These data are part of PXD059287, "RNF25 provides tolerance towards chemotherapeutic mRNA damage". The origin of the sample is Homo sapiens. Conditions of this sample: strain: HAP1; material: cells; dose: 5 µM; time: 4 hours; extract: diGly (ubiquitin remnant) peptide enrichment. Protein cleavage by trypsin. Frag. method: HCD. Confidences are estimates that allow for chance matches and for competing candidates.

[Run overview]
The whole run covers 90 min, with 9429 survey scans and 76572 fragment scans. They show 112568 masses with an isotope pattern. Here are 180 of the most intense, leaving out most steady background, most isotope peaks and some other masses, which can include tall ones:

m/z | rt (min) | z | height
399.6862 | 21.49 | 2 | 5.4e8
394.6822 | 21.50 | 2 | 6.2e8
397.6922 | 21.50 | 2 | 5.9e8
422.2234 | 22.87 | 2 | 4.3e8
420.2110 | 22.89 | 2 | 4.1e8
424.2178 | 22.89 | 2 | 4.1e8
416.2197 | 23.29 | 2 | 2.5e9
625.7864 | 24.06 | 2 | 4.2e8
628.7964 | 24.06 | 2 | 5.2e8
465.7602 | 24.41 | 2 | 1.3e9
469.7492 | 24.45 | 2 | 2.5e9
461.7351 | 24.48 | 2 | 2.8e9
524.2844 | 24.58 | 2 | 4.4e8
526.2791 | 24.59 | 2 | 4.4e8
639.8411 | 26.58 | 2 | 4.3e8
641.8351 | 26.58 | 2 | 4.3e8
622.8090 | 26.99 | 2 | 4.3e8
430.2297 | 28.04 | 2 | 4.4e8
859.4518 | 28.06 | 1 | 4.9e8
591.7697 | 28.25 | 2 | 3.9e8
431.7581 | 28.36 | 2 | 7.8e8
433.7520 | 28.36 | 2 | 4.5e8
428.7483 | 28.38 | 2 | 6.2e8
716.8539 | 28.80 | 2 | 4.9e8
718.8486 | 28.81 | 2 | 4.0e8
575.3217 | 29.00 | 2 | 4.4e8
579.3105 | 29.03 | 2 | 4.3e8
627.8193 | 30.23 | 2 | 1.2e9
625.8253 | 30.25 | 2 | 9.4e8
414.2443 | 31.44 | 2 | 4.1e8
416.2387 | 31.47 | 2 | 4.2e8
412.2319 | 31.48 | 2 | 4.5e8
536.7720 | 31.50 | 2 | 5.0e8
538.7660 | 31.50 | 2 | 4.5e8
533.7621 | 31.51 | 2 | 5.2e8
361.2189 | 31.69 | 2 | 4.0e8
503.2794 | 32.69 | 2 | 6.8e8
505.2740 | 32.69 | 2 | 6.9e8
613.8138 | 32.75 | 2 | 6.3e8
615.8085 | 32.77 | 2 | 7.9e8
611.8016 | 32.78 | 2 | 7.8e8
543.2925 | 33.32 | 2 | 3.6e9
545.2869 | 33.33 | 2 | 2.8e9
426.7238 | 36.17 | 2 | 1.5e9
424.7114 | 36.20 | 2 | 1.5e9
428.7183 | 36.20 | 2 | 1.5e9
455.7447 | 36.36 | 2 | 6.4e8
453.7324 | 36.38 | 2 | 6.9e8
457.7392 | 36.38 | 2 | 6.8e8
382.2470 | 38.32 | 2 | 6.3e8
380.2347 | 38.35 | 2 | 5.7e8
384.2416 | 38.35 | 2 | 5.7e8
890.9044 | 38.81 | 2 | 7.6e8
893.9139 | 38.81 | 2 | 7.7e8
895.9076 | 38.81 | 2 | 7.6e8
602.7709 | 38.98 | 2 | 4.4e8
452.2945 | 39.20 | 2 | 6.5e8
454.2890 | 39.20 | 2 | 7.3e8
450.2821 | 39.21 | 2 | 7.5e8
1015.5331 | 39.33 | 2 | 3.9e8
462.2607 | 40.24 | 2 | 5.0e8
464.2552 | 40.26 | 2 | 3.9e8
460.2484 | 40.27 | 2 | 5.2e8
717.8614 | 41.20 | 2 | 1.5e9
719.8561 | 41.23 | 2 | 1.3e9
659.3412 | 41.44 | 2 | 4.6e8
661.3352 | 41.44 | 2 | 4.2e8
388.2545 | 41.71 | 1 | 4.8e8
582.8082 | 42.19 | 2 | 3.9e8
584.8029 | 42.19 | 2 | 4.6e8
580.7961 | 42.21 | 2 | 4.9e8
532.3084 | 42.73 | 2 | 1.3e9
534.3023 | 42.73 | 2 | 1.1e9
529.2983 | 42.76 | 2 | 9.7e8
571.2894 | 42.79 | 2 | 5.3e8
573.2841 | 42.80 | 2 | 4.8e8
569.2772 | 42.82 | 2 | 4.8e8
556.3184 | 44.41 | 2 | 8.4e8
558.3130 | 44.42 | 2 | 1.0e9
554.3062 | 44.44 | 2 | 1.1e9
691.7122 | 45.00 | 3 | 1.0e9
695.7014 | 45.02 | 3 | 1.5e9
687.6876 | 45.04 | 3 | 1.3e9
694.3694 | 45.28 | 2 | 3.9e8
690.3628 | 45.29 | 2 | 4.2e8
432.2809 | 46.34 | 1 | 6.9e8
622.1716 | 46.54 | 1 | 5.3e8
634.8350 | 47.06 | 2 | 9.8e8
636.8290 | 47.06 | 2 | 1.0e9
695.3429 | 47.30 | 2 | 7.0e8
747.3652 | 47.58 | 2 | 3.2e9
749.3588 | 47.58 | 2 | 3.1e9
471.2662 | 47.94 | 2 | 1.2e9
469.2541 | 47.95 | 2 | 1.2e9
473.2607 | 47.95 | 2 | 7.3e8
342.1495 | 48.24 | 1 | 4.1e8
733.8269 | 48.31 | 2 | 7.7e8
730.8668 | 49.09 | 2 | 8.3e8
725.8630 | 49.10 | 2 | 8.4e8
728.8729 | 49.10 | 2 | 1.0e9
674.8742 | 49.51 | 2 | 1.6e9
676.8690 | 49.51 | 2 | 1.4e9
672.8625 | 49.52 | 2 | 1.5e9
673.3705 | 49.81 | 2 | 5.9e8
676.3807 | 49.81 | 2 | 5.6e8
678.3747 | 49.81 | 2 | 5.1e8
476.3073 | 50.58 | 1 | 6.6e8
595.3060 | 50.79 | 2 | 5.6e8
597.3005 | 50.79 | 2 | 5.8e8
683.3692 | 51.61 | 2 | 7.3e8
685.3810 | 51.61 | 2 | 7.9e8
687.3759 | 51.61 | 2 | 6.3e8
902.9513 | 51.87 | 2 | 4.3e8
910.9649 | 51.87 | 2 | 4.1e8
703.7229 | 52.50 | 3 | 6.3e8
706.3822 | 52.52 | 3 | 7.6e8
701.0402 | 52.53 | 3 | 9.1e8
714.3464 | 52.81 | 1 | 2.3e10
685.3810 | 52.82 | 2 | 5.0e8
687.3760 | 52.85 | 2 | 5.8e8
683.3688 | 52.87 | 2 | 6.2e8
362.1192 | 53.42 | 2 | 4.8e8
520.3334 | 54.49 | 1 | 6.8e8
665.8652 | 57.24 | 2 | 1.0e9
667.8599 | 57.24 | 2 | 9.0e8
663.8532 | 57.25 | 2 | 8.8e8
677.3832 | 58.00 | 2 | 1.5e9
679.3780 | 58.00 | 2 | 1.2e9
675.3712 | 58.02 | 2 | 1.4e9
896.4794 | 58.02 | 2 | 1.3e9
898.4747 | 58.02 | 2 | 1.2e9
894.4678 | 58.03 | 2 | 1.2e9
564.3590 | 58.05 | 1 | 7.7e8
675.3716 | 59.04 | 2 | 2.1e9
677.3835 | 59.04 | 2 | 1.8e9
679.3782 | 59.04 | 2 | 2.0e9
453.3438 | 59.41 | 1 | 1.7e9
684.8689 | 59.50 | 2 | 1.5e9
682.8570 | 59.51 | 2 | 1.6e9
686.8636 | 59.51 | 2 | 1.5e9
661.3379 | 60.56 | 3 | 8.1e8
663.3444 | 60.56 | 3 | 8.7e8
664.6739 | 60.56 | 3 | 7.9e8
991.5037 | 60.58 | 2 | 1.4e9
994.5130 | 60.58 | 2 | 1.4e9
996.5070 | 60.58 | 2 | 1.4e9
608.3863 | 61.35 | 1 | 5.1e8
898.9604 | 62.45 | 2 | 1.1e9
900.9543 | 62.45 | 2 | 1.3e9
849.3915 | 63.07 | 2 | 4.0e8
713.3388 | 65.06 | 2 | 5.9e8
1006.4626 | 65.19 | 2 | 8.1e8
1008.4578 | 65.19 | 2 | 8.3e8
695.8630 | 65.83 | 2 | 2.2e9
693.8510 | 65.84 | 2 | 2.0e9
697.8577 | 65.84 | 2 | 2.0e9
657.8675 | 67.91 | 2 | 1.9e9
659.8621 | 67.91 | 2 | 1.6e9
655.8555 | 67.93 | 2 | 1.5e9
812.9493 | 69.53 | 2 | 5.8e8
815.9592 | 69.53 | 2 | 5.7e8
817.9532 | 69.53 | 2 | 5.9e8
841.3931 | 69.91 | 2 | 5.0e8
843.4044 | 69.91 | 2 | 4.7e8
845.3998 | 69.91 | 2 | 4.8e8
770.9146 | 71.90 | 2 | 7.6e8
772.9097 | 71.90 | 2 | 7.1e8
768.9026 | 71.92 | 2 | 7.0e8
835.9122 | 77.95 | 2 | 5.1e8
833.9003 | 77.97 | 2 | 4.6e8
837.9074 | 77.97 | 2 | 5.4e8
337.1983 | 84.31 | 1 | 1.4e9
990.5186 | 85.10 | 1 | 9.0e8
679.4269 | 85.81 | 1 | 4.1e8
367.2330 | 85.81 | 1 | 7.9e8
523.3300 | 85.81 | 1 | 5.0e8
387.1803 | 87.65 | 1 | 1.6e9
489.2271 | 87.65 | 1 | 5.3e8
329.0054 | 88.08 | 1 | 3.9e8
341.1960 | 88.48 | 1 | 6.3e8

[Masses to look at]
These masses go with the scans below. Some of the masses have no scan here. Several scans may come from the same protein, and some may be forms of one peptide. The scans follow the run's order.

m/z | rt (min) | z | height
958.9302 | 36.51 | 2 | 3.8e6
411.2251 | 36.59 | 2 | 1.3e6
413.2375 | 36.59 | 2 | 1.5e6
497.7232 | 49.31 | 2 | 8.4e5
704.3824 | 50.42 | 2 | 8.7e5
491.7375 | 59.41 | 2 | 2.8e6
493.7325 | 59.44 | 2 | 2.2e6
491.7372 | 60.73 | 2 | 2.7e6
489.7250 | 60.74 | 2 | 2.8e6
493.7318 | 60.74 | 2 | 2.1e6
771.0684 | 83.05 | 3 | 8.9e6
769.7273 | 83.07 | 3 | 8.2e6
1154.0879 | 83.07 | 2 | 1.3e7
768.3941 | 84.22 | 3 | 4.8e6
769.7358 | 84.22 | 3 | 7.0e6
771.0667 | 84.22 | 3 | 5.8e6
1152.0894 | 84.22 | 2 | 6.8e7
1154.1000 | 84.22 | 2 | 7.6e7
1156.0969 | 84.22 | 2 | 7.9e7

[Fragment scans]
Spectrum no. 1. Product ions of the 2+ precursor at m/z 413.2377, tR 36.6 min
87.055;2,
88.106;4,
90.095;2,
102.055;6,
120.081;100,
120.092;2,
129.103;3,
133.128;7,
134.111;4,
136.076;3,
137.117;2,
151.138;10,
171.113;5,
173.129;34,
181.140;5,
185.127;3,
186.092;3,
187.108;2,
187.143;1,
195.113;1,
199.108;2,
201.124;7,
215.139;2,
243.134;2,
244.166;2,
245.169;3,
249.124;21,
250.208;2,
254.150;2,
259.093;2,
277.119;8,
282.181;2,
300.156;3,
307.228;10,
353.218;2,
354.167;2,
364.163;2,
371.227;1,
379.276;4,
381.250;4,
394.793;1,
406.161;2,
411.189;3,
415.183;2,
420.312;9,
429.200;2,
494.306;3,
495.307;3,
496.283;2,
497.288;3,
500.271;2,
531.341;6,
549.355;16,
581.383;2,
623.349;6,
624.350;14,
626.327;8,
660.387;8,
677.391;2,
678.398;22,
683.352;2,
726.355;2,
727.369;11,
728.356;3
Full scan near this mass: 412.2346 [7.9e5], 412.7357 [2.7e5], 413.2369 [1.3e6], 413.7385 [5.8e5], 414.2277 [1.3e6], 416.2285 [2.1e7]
Peak annotations: imm. F (120.081) | y6 (678.398) | a2 (249.124) | y5 (549.355) | y1 (151.138) | y3 (307.228) | y4 (420.312) | b2 (277.119) | y6-H2O (660.387) | y1-H2O (133.128) | imm. E (102.055) | y5-H2O (531.341) | internal-LG (171.113) | y1-NH3 (134.111) | internal-ELG (300.156) | y2 (250.208) | internal-EE (259.093) | internal-EL-CO (215.139) | internal-EELG (429.200) | internal-EL (243.134) | b3 (406.161)
Call: FEELGVK(+4.03) [99%]
Source protein: Lactoylglutathione lyase (GLO1, Q04760)

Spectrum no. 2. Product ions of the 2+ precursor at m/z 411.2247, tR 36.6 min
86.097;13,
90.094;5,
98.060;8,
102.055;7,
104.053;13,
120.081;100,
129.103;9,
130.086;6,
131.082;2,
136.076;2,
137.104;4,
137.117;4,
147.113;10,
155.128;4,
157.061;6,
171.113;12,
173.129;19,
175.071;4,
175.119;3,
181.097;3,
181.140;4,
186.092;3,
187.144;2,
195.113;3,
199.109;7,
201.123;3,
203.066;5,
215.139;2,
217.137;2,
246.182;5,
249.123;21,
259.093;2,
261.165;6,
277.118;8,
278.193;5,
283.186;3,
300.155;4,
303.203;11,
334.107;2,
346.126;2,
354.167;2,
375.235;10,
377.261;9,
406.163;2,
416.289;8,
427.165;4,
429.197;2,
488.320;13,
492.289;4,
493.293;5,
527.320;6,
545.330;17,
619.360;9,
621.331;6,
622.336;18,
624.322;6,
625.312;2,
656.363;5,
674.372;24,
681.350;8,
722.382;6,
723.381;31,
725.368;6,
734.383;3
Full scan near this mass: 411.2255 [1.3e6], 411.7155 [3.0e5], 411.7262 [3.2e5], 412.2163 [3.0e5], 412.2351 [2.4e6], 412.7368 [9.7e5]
Relative to scan 1, the neutral mass is about 4.03 Da lighter. The peaks in common include that scan's b2 and b3. Moved by the same mass: scan 1's y1 to 147.113, y2 to 246.182, y3 to 303.203, y4 to 416.289, y5 to 545.330.
Peak annotations: imm. F (120.081) | y6 (674.372) | a2 (249.123) | y5 (545.330) | imm. L/I (86.097) | internal-LG (171.113) | y3 (303.203) | y1 (147.113) | y1-H2O (129.103) | b2 (277.118) | y4 (416.289) | imm. E (102.055) | y5-H2O (527.320) | y1-NH3 (130.086) | y6-H2O (656.363) | y2 (246.182) | internal-ELG (300.155) | internal-EE (259.093) | internal-EELG (429.197) | b3 (406.163)
Call: FEELGVK [99%]
Source protein: Lactoylglutathione lyase (GLO1, Q04760)

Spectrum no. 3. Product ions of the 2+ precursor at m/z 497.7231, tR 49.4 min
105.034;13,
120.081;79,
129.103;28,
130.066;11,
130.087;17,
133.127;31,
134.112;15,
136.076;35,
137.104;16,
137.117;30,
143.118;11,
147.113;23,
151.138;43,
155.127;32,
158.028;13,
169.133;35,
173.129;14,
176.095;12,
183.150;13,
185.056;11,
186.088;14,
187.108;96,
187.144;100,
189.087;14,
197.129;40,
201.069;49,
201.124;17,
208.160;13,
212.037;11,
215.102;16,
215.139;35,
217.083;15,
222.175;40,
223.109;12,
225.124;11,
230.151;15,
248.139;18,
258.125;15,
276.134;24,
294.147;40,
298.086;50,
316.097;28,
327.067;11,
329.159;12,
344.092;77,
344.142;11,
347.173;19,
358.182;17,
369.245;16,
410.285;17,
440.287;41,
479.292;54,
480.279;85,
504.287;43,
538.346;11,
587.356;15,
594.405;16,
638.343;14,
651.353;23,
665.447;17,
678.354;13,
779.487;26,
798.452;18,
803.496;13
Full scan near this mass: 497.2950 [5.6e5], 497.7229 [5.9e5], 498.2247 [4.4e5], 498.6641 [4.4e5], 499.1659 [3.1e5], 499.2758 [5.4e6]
Peak annotations: imm. F (120.081) | b2 (344.092) | a1 (201.069) | y4 (504.287) | y4-CH4SO (440.287) | y2 (294.147) | a2 (316.097) | y1-H2O (129.103) | y1 (147.113) | y5 (651.353) | internal-PIM[+15.9949] (358.182) | y1-NH3 (130.087) | y2-CH4SO (230.151) | y5-CH4SO (587.356)
Call: C[+125.0477]DFPIM[+15.9949]K [90%]
Source protein: Lactoylglutathione lyase (GLO1, Q04760)

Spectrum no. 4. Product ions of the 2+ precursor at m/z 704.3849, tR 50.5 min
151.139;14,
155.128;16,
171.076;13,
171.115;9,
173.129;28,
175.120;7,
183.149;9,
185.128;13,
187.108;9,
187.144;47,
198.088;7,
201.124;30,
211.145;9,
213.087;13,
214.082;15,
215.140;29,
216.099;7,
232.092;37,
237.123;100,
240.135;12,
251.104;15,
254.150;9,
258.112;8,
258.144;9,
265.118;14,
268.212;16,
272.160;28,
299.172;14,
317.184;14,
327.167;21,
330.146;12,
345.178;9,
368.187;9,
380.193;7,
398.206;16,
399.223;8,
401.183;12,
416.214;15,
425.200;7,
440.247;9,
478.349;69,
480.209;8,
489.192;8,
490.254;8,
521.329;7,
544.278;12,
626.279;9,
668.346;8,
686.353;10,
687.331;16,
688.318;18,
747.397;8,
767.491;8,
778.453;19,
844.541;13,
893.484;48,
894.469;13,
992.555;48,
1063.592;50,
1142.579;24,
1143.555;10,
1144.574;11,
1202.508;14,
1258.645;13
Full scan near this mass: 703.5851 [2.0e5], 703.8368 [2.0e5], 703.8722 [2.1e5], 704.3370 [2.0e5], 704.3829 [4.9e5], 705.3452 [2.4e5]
Peak annotations: y4 (478.349) | y10 (1063.592) | y9 (992.555) | y8 (893.484) | b3 (232.092) | internal-SLA (272.160) | b4-H2O (327.167) | y7 (778.453) | y2 (268.212) | y1 (155.128) | b5-H2O (398.206) | b5 (416.214) | b3-H2O (214.082) | a4 (317.184) | internal-GSL-H2O (240.135) | b4 (345.178) | internal-GSL (258.144) | internal-SLA-H2O (254.150) | internal-LAVD (399.223)
Call: SGSLAVDNADPILK(+8.01) [99%]
Source protein: Glycogen debranching enzyme (AGL, P35573)

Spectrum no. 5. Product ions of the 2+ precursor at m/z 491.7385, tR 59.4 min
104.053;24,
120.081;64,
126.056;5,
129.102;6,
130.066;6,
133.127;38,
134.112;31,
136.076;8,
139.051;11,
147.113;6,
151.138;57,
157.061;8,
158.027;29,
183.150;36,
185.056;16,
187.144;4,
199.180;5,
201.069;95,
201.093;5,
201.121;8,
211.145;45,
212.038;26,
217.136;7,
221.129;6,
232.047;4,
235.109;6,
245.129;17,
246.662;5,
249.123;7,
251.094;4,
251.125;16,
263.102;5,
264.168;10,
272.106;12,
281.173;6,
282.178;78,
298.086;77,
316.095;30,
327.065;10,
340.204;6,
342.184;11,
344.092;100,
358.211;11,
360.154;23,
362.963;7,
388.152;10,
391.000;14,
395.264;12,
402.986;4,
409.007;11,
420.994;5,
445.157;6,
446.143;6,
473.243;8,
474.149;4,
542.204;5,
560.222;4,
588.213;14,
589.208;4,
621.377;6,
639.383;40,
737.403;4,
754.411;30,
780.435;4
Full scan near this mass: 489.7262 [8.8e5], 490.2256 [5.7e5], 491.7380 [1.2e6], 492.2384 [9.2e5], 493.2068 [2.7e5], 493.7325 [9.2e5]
Relative to scan 3, the neutral mass is about 11.97 Da lighter. The peaks in common include that scan's b2. Shifted by that mass: scan 3's y2 to 282.178, y5 to 639.383.
Peak annotations: b2 (344.092) | a1 (201.069) | y2 (282.178) | imm. F (120.081) | y1 (151.138) | internal-PI (211.145) | y5 (639.383) | y1-H2O (133.127) | internal-PI-CO (183.150) | y1-NH3 (134.112) | a2 (316.095) | y6 (754.411) | imm. M (104.053) | internal-DFP (360.154) | internal-FP (245.129) | b4 (588.213) | y3 (395.264) | internal-PIM (342.184) | internal-FPI (358.211) | y2-H2O (264.168) | internal-DFPI (473.243) | internal-FP-CO (217.136) | internal-DF-CO (235.109) | internal-DF (263.102) | y4²⁺ (246.662) | a4 (560.222)
Call: C[+125.0477]DFPIMK[+4.0251] [90%]
Source protein: Lactoylglutathione lyase (GLO1, Q04760)

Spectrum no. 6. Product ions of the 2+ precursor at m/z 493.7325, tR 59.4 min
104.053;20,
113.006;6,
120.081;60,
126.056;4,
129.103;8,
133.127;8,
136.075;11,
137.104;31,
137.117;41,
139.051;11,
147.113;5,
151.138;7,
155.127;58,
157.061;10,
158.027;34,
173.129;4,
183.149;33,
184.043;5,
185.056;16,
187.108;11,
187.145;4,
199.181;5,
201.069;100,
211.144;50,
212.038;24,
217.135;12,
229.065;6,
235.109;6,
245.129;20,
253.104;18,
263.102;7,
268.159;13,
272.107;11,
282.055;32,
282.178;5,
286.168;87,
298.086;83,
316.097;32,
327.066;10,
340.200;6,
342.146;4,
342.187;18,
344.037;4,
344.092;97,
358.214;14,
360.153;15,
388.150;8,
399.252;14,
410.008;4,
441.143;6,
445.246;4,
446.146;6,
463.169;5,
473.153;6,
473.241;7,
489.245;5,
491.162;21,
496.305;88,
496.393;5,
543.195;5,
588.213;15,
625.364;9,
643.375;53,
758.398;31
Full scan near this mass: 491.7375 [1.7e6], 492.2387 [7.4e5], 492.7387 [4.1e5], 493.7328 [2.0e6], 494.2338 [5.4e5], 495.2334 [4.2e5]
Relative to scan 5, the neutral mass is about 3.99 Da heavier. Shared peaks include that scan's b2 and b4. Shifted by that mass: scan 5's y1 to 155.127, y2 to 286.168, y3 to 399.252, y5 to 643.375, y6 to 758.398.
Peak annotations: a1 (201.069) | b2 (344.092) | y4 (496.305) | y2 (286.168) | imm. F (120.081) | y1 (155.127) | y5 (643.375) | internal-PI (211.144) | y1-H2O (137.117) | internal-PI-CO (183.149) | a2 (316.097) | y6 (758.398) | b3 (491.162) | imm. M (104.053) | internal-FP (245.129) | internal-PIM (342.187) | b4 (588.213) | internal-DFP (360.153) | internal-FPI (358.214) | y3 (399.252) | y2-H2O (268.159) | internal-FP-CO (217.135) | internal-DF (263.102) | internal-DFPI (473.241) | internal-DF-CO (235.109) | b3-H2O (473.153) | a3 (463.169)
Call: C[+125.0477]DFPIMK[+8.0142] [90%]
Source protein: Lactoylglutathione lyase (GLO1, Q04760)

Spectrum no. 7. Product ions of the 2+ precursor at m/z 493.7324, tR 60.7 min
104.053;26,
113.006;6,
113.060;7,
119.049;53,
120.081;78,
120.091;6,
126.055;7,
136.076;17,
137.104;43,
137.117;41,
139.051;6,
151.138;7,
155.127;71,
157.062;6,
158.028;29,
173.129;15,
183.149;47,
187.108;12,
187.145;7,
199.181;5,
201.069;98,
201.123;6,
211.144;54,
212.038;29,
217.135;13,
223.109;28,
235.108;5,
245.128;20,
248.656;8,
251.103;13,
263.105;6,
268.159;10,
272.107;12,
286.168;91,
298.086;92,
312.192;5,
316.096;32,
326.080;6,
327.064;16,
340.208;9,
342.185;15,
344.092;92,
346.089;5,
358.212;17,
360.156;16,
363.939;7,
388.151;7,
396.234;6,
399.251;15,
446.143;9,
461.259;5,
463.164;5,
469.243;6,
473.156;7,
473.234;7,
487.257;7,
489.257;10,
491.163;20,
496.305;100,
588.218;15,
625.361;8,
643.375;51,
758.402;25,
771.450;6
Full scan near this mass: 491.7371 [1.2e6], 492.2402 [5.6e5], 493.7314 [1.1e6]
Same precursor as scan 6. Recurring here: scan 6's b3, b4, y1, y2, y3, y4, y5 and y6.
Peak annotations: y4 (496.305) | a1 (201.069) | b2 (344.092) | y2 (286.168) | imm. F (120.081) | y1 (155.127) | internal-PI (211.144) | y5 (643.375) | internal-PI-CO (183.149) | y1-H2O (137.117) | a2 (316.096) | imm. M (104.053) | y6 (758.402) | b3 (491.163) | internal-FP (245.128) | internal-FPI (358.212) | internal-DFP (360.156) | y3 (399.251) | internal-PIM (342.185) | b4 (588.218) | internal-FP-CO (217.135) | y2-H2O (268.159) | internal-FPIM (489.257) | y4²⁺ (248.656) | b2-H2O (326.080) | internal-DF (263.105) | a3 (463.164) | internal-DF-CO (235.108)
Call: C[+125.0477]DFPIMK[+8.0142] [90%]
Source protein: Lactoylglutathione lyase (GLO1, Q04760)

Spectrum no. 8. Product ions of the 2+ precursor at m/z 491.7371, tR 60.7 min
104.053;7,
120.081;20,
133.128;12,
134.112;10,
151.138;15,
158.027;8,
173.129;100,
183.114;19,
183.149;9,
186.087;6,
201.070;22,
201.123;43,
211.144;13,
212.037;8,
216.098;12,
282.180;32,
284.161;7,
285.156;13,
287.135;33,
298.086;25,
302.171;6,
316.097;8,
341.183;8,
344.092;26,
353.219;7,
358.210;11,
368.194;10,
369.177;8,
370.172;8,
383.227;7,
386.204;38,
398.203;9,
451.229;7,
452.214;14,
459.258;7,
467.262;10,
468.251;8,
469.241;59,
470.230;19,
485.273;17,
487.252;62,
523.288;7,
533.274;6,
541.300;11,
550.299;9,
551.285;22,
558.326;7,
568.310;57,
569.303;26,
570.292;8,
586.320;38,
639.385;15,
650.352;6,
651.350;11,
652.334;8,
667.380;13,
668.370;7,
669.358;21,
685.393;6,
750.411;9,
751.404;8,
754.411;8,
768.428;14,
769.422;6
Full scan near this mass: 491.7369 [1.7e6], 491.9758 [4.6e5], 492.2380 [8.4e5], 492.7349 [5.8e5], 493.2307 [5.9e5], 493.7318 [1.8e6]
Same precursor as scan 5. Recurring here: scan 5's b2, y1, y2, y5 and y6.
Peak annotations: y2 (282.180) | b2 (344.092) | a1 (201.070) | imm. F (120.081) | y5 (639.385) | y1 (151.138) | y1-H2O (133.128) | y1-NH3 (134.112) | a2 (316.097) | y6 (754.411) | imm. M (104.053)
Call: C[+125.0477]DFPIMK[+4.0251] [60%]; else anything else [40%]
Source protein: Lactoylglutathione lyase (GLO1, Q04760), if the peptide is right

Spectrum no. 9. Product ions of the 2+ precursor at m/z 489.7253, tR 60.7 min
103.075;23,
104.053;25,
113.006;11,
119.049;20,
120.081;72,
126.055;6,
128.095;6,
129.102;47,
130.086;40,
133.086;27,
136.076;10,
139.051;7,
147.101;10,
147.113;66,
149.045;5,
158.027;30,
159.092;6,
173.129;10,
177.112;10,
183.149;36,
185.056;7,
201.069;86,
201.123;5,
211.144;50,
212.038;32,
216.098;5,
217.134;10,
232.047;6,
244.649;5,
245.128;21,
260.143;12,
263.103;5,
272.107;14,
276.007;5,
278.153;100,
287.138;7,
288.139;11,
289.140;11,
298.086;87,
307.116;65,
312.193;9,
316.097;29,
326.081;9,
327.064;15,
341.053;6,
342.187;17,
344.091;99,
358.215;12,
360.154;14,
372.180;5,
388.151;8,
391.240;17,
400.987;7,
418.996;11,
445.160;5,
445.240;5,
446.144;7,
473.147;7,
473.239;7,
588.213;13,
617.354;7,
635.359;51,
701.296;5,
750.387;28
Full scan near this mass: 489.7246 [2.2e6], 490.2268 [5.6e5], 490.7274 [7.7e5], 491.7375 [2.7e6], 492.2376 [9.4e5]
Relative to scan 5, the neutral mass is about 4.03 Da lighter. Recurring here: scan 5's b2 and b4. Moved by the same mass, divided by the ion's charge: scan 5's y1 to 147.113, y2 to 278.153, y3 to 391.240, y4²⁺ to 244.649, y5 to 635.359.
Peak annotations: y2 (278.153) | b2 (344.091) | a1 (201.069) | imm. F (120.081) | y1 (147.113) | y5 (635.359) | internal-PI (211.144) | y1-H2O (129.102) | y1-NH3 (130.086) | internal-PI-CO (183.149) | a2 (316.097) | y6 (750.387) | imm. M (104.053) | internal-FP (245.128) | internal-PIM (342.187) | y3 (391.240) | internal-DFP (360.154) | b4 (588.213) | internal-FPI (358.215) | y2-H2O (260.143) | internal-FP-CO (217.134) | b2-H2O (326.081) | internal-DFPI (473.239) | b3-H2O (473.147) | internal-DF (263.103) | y4²⁺ (244.649) | b5 (701.296)
Call: C[+125.0477]DFPIMK [90%]
Source protein: Lactoylglutathione lyase (GLO1, Q04760)

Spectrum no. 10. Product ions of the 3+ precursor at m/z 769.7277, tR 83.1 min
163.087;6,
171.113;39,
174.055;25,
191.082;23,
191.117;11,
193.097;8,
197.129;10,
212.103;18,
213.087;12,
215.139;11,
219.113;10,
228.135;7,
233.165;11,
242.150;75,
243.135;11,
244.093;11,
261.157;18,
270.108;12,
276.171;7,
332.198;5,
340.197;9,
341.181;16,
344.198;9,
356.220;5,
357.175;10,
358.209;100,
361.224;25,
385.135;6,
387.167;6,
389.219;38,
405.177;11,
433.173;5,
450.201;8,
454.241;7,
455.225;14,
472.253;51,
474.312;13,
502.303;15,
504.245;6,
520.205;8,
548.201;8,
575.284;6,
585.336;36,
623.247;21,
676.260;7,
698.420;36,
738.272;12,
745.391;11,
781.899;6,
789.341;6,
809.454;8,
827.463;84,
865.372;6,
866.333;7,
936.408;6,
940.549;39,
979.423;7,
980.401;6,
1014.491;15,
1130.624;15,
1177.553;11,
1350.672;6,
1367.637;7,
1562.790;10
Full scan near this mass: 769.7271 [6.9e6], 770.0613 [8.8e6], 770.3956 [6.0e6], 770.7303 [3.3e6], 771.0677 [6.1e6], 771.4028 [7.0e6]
Peak annotations: y3 (358.209) | y7 (827.463) | b3 (242.150) | y4 (472.253) | y8 (940.549) | b2 (171.113) | b4 (389.219) | y6 (698.420) | y5 (585.336) | a4 (361.224) | internal-PDGYW(+3.99) (623.247) | internal-NP (212.103) | y2 (261.157) | y3-NH3 (341.181) | y9 (1130.624) | b5 (502.303) | b10 (1014.491) | y4-NH3 (455.225) | a5 (474.312) | internal-DP (213.087) | internal-PDG (270.108) | b11 (1177.553) | internal-IE (243.135) | internal-QD (244.093) | internal-AF-CO (191.117) | internal-IE-CO (215.139) | b7 (745.391) | internal-IQD (357.175) | internal-AF (219.113) | y13 (1562.790) | y3-H2O (340.197) | y7-H2O (809.454) | b12 (1367.637) | y4-H2O (454.241) | internal-LN (228.135) | internal-FIQD (504.245) | internal-DPDG (385.135) | y13²⁺ (781.899) | internal-IEI (356.220) | internal-LAF (332.198) | internal-PDGY (433.173)
Call: GLAFIQDPDGYW(+3.99)IEILNPNK [90%]
Source protein: Lactoylglutathione lyase (GLO1, Q04760)

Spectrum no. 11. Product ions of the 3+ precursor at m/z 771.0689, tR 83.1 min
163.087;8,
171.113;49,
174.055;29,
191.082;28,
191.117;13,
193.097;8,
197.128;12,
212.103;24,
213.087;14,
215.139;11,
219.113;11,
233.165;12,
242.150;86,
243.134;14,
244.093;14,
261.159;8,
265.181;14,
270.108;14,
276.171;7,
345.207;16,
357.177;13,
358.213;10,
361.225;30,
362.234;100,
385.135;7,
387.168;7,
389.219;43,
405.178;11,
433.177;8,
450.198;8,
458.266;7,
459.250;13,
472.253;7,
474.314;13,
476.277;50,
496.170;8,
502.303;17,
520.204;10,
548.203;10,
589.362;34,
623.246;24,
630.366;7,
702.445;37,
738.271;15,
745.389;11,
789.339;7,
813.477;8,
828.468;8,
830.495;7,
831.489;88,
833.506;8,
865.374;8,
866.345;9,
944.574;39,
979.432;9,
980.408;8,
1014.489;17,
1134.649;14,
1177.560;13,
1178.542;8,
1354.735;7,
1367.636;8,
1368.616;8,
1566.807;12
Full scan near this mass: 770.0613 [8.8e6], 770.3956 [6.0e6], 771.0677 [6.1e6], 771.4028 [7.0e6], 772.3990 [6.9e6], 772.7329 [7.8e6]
Against scan 10, this peptide measures about 4.02 Da heavier. Shared peaks include scan 10's b2, b3, b4, b5, b7, b10 and b11. Moved by the same mass: scan 10's y9 to 1134.649, y13 to 1566.807.
Peak annotations: b3 (242.150) | b2 (171.113) | b4 (389.219) | a4 (361.225) | b10 (1014.489) | b5 (502.303) | y6-NH3²⁺ (345.207) | y9 (1134.649) | internal-PDG (270.108) | internal-IQD (357.177) | b11 (1177.560) | y13 (1566.807) | b7 (745.389) | b6 (630.366) | internal-DPDG (385.135) | y11 (1354.735)
Call: GLAFIQDPDGYWIEILNPNK(+8.01) [80%]; else anything else [20%]
Source protein: Lactoylglutathione lyase (GLO1, Q04760), if the peptide is right

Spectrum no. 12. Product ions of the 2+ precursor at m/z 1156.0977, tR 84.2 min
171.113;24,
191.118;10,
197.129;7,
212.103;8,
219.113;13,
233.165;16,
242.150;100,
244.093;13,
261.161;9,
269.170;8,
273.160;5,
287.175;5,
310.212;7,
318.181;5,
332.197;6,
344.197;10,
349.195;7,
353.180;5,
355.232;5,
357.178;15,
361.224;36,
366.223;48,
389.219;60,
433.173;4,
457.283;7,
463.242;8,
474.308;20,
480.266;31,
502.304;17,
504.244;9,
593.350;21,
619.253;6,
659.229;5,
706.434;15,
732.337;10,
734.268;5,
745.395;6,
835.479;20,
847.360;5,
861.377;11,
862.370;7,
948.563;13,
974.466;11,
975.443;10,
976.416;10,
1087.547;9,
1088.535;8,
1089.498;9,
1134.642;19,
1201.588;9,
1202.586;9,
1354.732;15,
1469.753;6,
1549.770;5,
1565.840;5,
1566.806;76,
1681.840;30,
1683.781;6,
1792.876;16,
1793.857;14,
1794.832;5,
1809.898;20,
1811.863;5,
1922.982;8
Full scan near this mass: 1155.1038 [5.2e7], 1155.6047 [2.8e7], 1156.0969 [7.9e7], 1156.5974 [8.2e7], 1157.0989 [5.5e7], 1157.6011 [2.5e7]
Against scan 10, this peptide measures about 4.02 Da heavier. The peaks in common include scan 10's b2, b3, b4, b5 and b7. Shifted by that mass: scan 10's y9 to 1134.642, y13 to 1566.806.
Peak annotations: b3 (242.150) | y13 (1566.806) | b4 (389.219) | y3 (366.223) | a4 (361.224) | y4 (480.266) | y14 (1681.840) | b2 (171.113) | y5 (593.350) | y7 (835.479) | y15 (1809.898) | a5 (474.308) | y9 (1134.642) | b5 (502.304) | y15-NH3 (1792.876) | internal-FI-CO (233.165) | y11 (1354.732) | internal-IQD (357.178) | y6 (706.434) | y8 (948.563) | internal-AF (219.113) | internal-QD (244.093) | internal-AF-CO (191.118) | internal-PDGYWI (732.337) | internal-FI (261.161) | internal-FIQD (504.244) | y16 (1922.982) | y2 (269.170) | internal-NP (212.103) | y4-NH3 (463.242) | y3-NH3 (349.195) | internal-PDGYW (619.253) | y12 (1469.753) | internal-LAF (332.197) | b7 (745.395) | y13-NH3 (1549.770) | internal-PDGY (433.173)
Call: GLAFIQDPDGYWIEILNPNK(+8.01) [99%]
Source protein: Lactoylglutathione lyase (GLO1, Q04760)

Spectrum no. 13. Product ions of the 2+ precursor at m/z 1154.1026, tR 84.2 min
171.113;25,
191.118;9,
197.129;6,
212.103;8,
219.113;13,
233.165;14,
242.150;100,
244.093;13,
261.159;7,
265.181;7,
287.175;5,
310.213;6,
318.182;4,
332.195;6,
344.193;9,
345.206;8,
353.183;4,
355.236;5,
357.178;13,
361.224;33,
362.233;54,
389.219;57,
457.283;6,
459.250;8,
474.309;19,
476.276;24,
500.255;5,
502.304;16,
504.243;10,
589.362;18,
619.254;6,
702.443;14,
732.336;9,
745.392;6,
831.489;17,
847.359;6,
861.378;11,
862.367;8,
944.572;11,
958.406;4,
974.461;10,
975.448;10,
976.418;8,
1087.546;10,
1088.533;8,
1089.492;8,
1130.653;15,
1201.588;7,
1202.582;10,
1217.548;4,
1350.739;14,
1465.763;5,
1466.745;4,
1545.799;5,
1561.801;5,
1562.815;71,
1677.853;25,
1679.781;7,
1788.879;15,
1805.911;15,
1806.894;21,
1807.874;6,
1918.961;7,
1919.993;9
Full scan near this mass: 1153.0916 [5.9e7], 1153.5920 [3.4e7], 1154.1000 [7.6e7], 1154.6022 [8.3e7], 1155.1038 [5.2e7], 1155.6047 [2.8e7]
The same neutral mass as scan 10, in a different charge state. A modification may sit on another residue here, which would move the fragments between the two sites. The peaks in common include that scan's b2, b3, b4, b5, b7 and y13.
Peak annotations: b3 (242.150) | y13 (1562.815) | b4 (389.219) | y3 (362.233) | a4 (361.224) | y14 (1677.853) | b2 (171.113) | y4 (476.276) | a5 (474.309) | y5 (589.362) | y7 (831.489) | b5 (502.304) | y15 (1805.911) | y9 (1130.653) | y15-NH3 (1788.879) | internal-FI-CO (233.165) | y6 (702.443) | y11 (1350.739) | internal-IQD (357.178) | internal-AF (219.113) | internal-QD (244.093) | y8 (944.572) | internal-FIQD (504.243) | internal-AF-CO (191.118) | internal-PDGYWI (732.336) | y4-NH3 (459.250) | internal-NP (212.103) | y3-NH3 (345.206) | internal-FI (261.159) | y2 (265.181) | internal-LAF (332.195) | b7 (745.392) | internal-PDGYW (619.254) | y12 (1465.763) | y13-NH3 (1545.799)
Call: GLAFIQDPDGYWIEILNPNK(+4.03) [99%]
Source protein: Lactoylglutathione lyase (GLO1, Q04760)

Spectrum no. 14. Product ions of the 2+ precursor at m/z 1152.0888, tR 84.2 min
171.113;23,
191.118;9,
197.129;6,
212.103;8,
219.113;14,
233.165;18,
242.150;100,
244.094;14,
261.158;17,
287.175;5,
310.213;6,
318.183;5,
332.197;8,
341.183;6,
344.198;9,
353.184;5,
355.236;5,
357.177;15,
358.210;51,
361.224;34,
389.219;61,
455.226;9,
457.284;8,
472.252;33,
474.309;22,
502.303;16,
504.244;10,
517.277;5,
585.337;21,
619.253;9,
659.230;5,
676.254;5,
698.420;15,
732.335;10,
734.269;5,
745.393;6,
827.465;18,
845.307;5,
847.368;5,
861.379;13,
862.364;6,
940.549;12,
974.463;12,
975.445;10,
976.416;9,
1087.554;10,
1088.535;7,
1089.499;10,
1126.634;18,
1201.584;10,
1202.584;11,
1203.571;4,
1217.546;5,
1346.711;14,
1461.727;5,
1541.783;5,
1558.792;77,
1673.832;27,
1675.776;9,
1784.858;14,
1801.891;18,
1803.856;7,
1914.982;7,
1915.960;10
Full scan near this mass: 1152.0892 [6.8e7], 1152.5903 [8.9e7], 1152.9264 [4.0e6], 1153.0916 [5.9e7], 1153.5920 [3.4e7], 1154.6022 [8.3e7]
Compared with scan 10, this peptide measures about 4.00 Da lighter. Recurring here: scan 10's b7, y2, y3, y4, y5, y6, y7 and y8. Shifted by that mass: that scan's y9 to 1126.634, y13 to 1558.792.
Peak annotations: b3 (242.150) | y13 (1558.792) | b4 (389.219) | y3 (358.210) | a4 (361.224) | y4 (472.252) | y14 (1673.832) | b2 (171.113) | a5 (474.309) | y5 (585.337) | y9 (1126.634) | y15 (1801.891) | y7 (827.465) | y2 (261.158) | b5 (502.303) | internal-IQD (357.177) | y6 (698.420) | y15-NH3 (1784.858) | y11 (1346.711) | internal-QD (244.094) | internal-AF (219.113) | y8 (940.549) | internal-FIQD (504.244) | internal-PDGYWI (732.335) | internal-PDGYW (619.253) | internal-AF-CO (191.118) | y4-NH3 (455.226) | internal-LAF (332.197) | internal-NP (212.103) | y16 (1914.982) | b7 (745.393) | y3-NH3 (341.183) | y13-NH3 (1541.783) | y12 (1461.727)
Call: GLAFIQDPDGYWIEILNPNK [99%]
Source protein: Lactoylglutathione lyase (GLO1, Q04760)

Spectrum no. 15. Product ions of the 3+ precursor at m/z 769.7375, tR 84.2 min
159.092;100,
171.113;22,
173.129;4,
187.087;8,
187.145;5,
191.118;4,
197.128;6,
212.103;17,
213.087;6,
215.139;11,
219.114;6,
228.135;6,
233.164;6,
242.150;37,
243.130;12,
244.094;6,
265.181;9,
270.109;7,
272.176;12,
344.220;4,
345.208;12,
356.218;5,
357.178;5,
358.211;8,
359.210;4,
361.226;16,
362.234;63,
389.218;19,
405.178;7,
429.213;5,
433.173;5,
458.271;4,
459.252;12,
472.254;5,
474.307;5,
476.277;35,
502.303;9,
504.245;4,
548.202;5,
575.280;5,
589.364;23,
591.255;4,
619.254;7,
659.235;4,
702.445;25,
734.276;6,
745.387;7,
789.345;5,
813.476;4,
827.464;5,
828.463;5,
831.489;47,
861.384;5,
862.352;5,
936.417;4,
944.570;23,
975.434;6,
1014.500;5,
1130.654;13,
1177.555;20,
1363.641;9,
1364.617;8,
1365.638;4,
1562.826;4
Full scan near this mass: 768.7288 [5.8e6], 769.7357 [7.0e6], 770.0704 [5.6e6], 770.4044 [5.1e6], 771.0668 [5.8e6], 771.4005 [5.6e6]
Same neutral mass as scan 13, at another charge and at about the same time. Shared peaks include that scan's y3, y4, y5, y6, y7, y8, y9 and y13.
Peak annotations: imm. W (159.092) | y3 (362.234) | y7 (831.489) | b3 (242.150) | y4 (476.277) | y6 (702.445) | y8 (944.570) | y5 (589.364) | b2 (171.113) | b11 (1177.555) | b4 (389.218) | internal-NP (212.103) | a4 (361.226) | y9 (1130.654) | y3-NH3 (345.208) | y4-NH3 (459.252) | b5 (502.303) | y2 (265.181) | b12 (1363.641) | b7 (745.387) | internal-PDG (270.109) | internal-PDGYW (619.254) | internal-DP (213.087) | internal-LN (228.135) | internal-QD (244.094) | internal-AF (219.114) | internal-IEI (356.218) | internal-WIE (429.213) | b10 (1014.500) | internal-IQD (357.178) | internal-PDGY (433.173) | a5 (474.307) | internal-AF-CO (191.118) | y13 (1562.826) | internal-FIQD (504.245) | y7-H2O (813.476)
Call: GLAFIQDPDGYWIEILNPNK(+4.03) [99%]
Source protein: Lactoylglutathione lyase (GLO1, Q04760)

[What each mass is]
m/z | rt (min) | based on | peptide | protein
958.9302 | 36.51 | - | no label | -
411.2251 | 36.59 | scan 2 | FEELGVK | GLO1
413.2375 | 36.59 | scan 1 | FEELGVK(+4.03) | GLO1
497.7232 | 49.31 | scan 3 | C[+125.0477]DFPIM[+15.9949]K | GLO1
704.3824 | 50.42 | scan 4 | SGSLAVDNADPILK(+8.01) | AGL
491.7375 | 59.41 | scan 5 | C[+125.0477]DFPIMK[+4.0251] | GLO1
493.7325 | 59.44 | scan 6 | C[+125.0477]DFPIMK[+8.0142] | GLO1
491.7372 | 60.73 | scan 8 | C[+125.0477]DFPIMK[+4.0251] (uncertain) | GLO1, if the peptide is right
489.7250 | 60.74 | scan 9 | C[+125.0477]DFPIMK | GLO1
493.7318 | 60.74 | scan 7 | C[+125.0477]DFPIMK[+8.0142] | GLO1
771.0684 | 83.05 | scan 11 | GLAFIQDPDGYWIEILNPNK(+8.01) (uncertain) | GLO1, if the peptide is right
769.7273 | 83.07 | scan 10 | GLAFIQDPDGYW(+3.99)IEILNPNK | GLO1
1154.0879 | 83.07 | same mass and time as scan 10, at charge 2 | GLAFIQDPDGYW(+3.99)IEILNPNK | GLO1
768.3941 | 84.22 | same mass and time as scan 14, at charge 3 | GLAFIQDPDGYWIEILNPNK | GLO1
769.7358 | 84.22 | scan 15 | GLAFIQDPDGYWIEILNPNK(+4.03) | GLO1
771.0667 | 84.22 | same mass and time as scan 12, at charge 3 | GLAFIQDPDGYWIEILNPNK(+8.01) | GLO1
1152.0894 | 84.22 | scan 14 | GLAFIQDPDGYWIEILNPNK | GLO1
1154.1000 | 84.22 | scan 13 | GLAFIQDPDGYWIEILNPNK(+4.03) | GLO1
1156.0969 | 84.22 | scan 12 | GLAFIQDPDGYWIEILNPNK(+8.01) | GLO1

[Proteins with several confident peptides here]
- Scans 1, 2, 3, 5, 6, 7, 9, 10, 12, 13, 14 and 15: 3 peptides of Lactoylglutathione lyase (GLO1, Q04760). These scans cover residues 61-67, 142-148 and 160-179 of its 184 residues. Scans 8 and 11 may belong here too.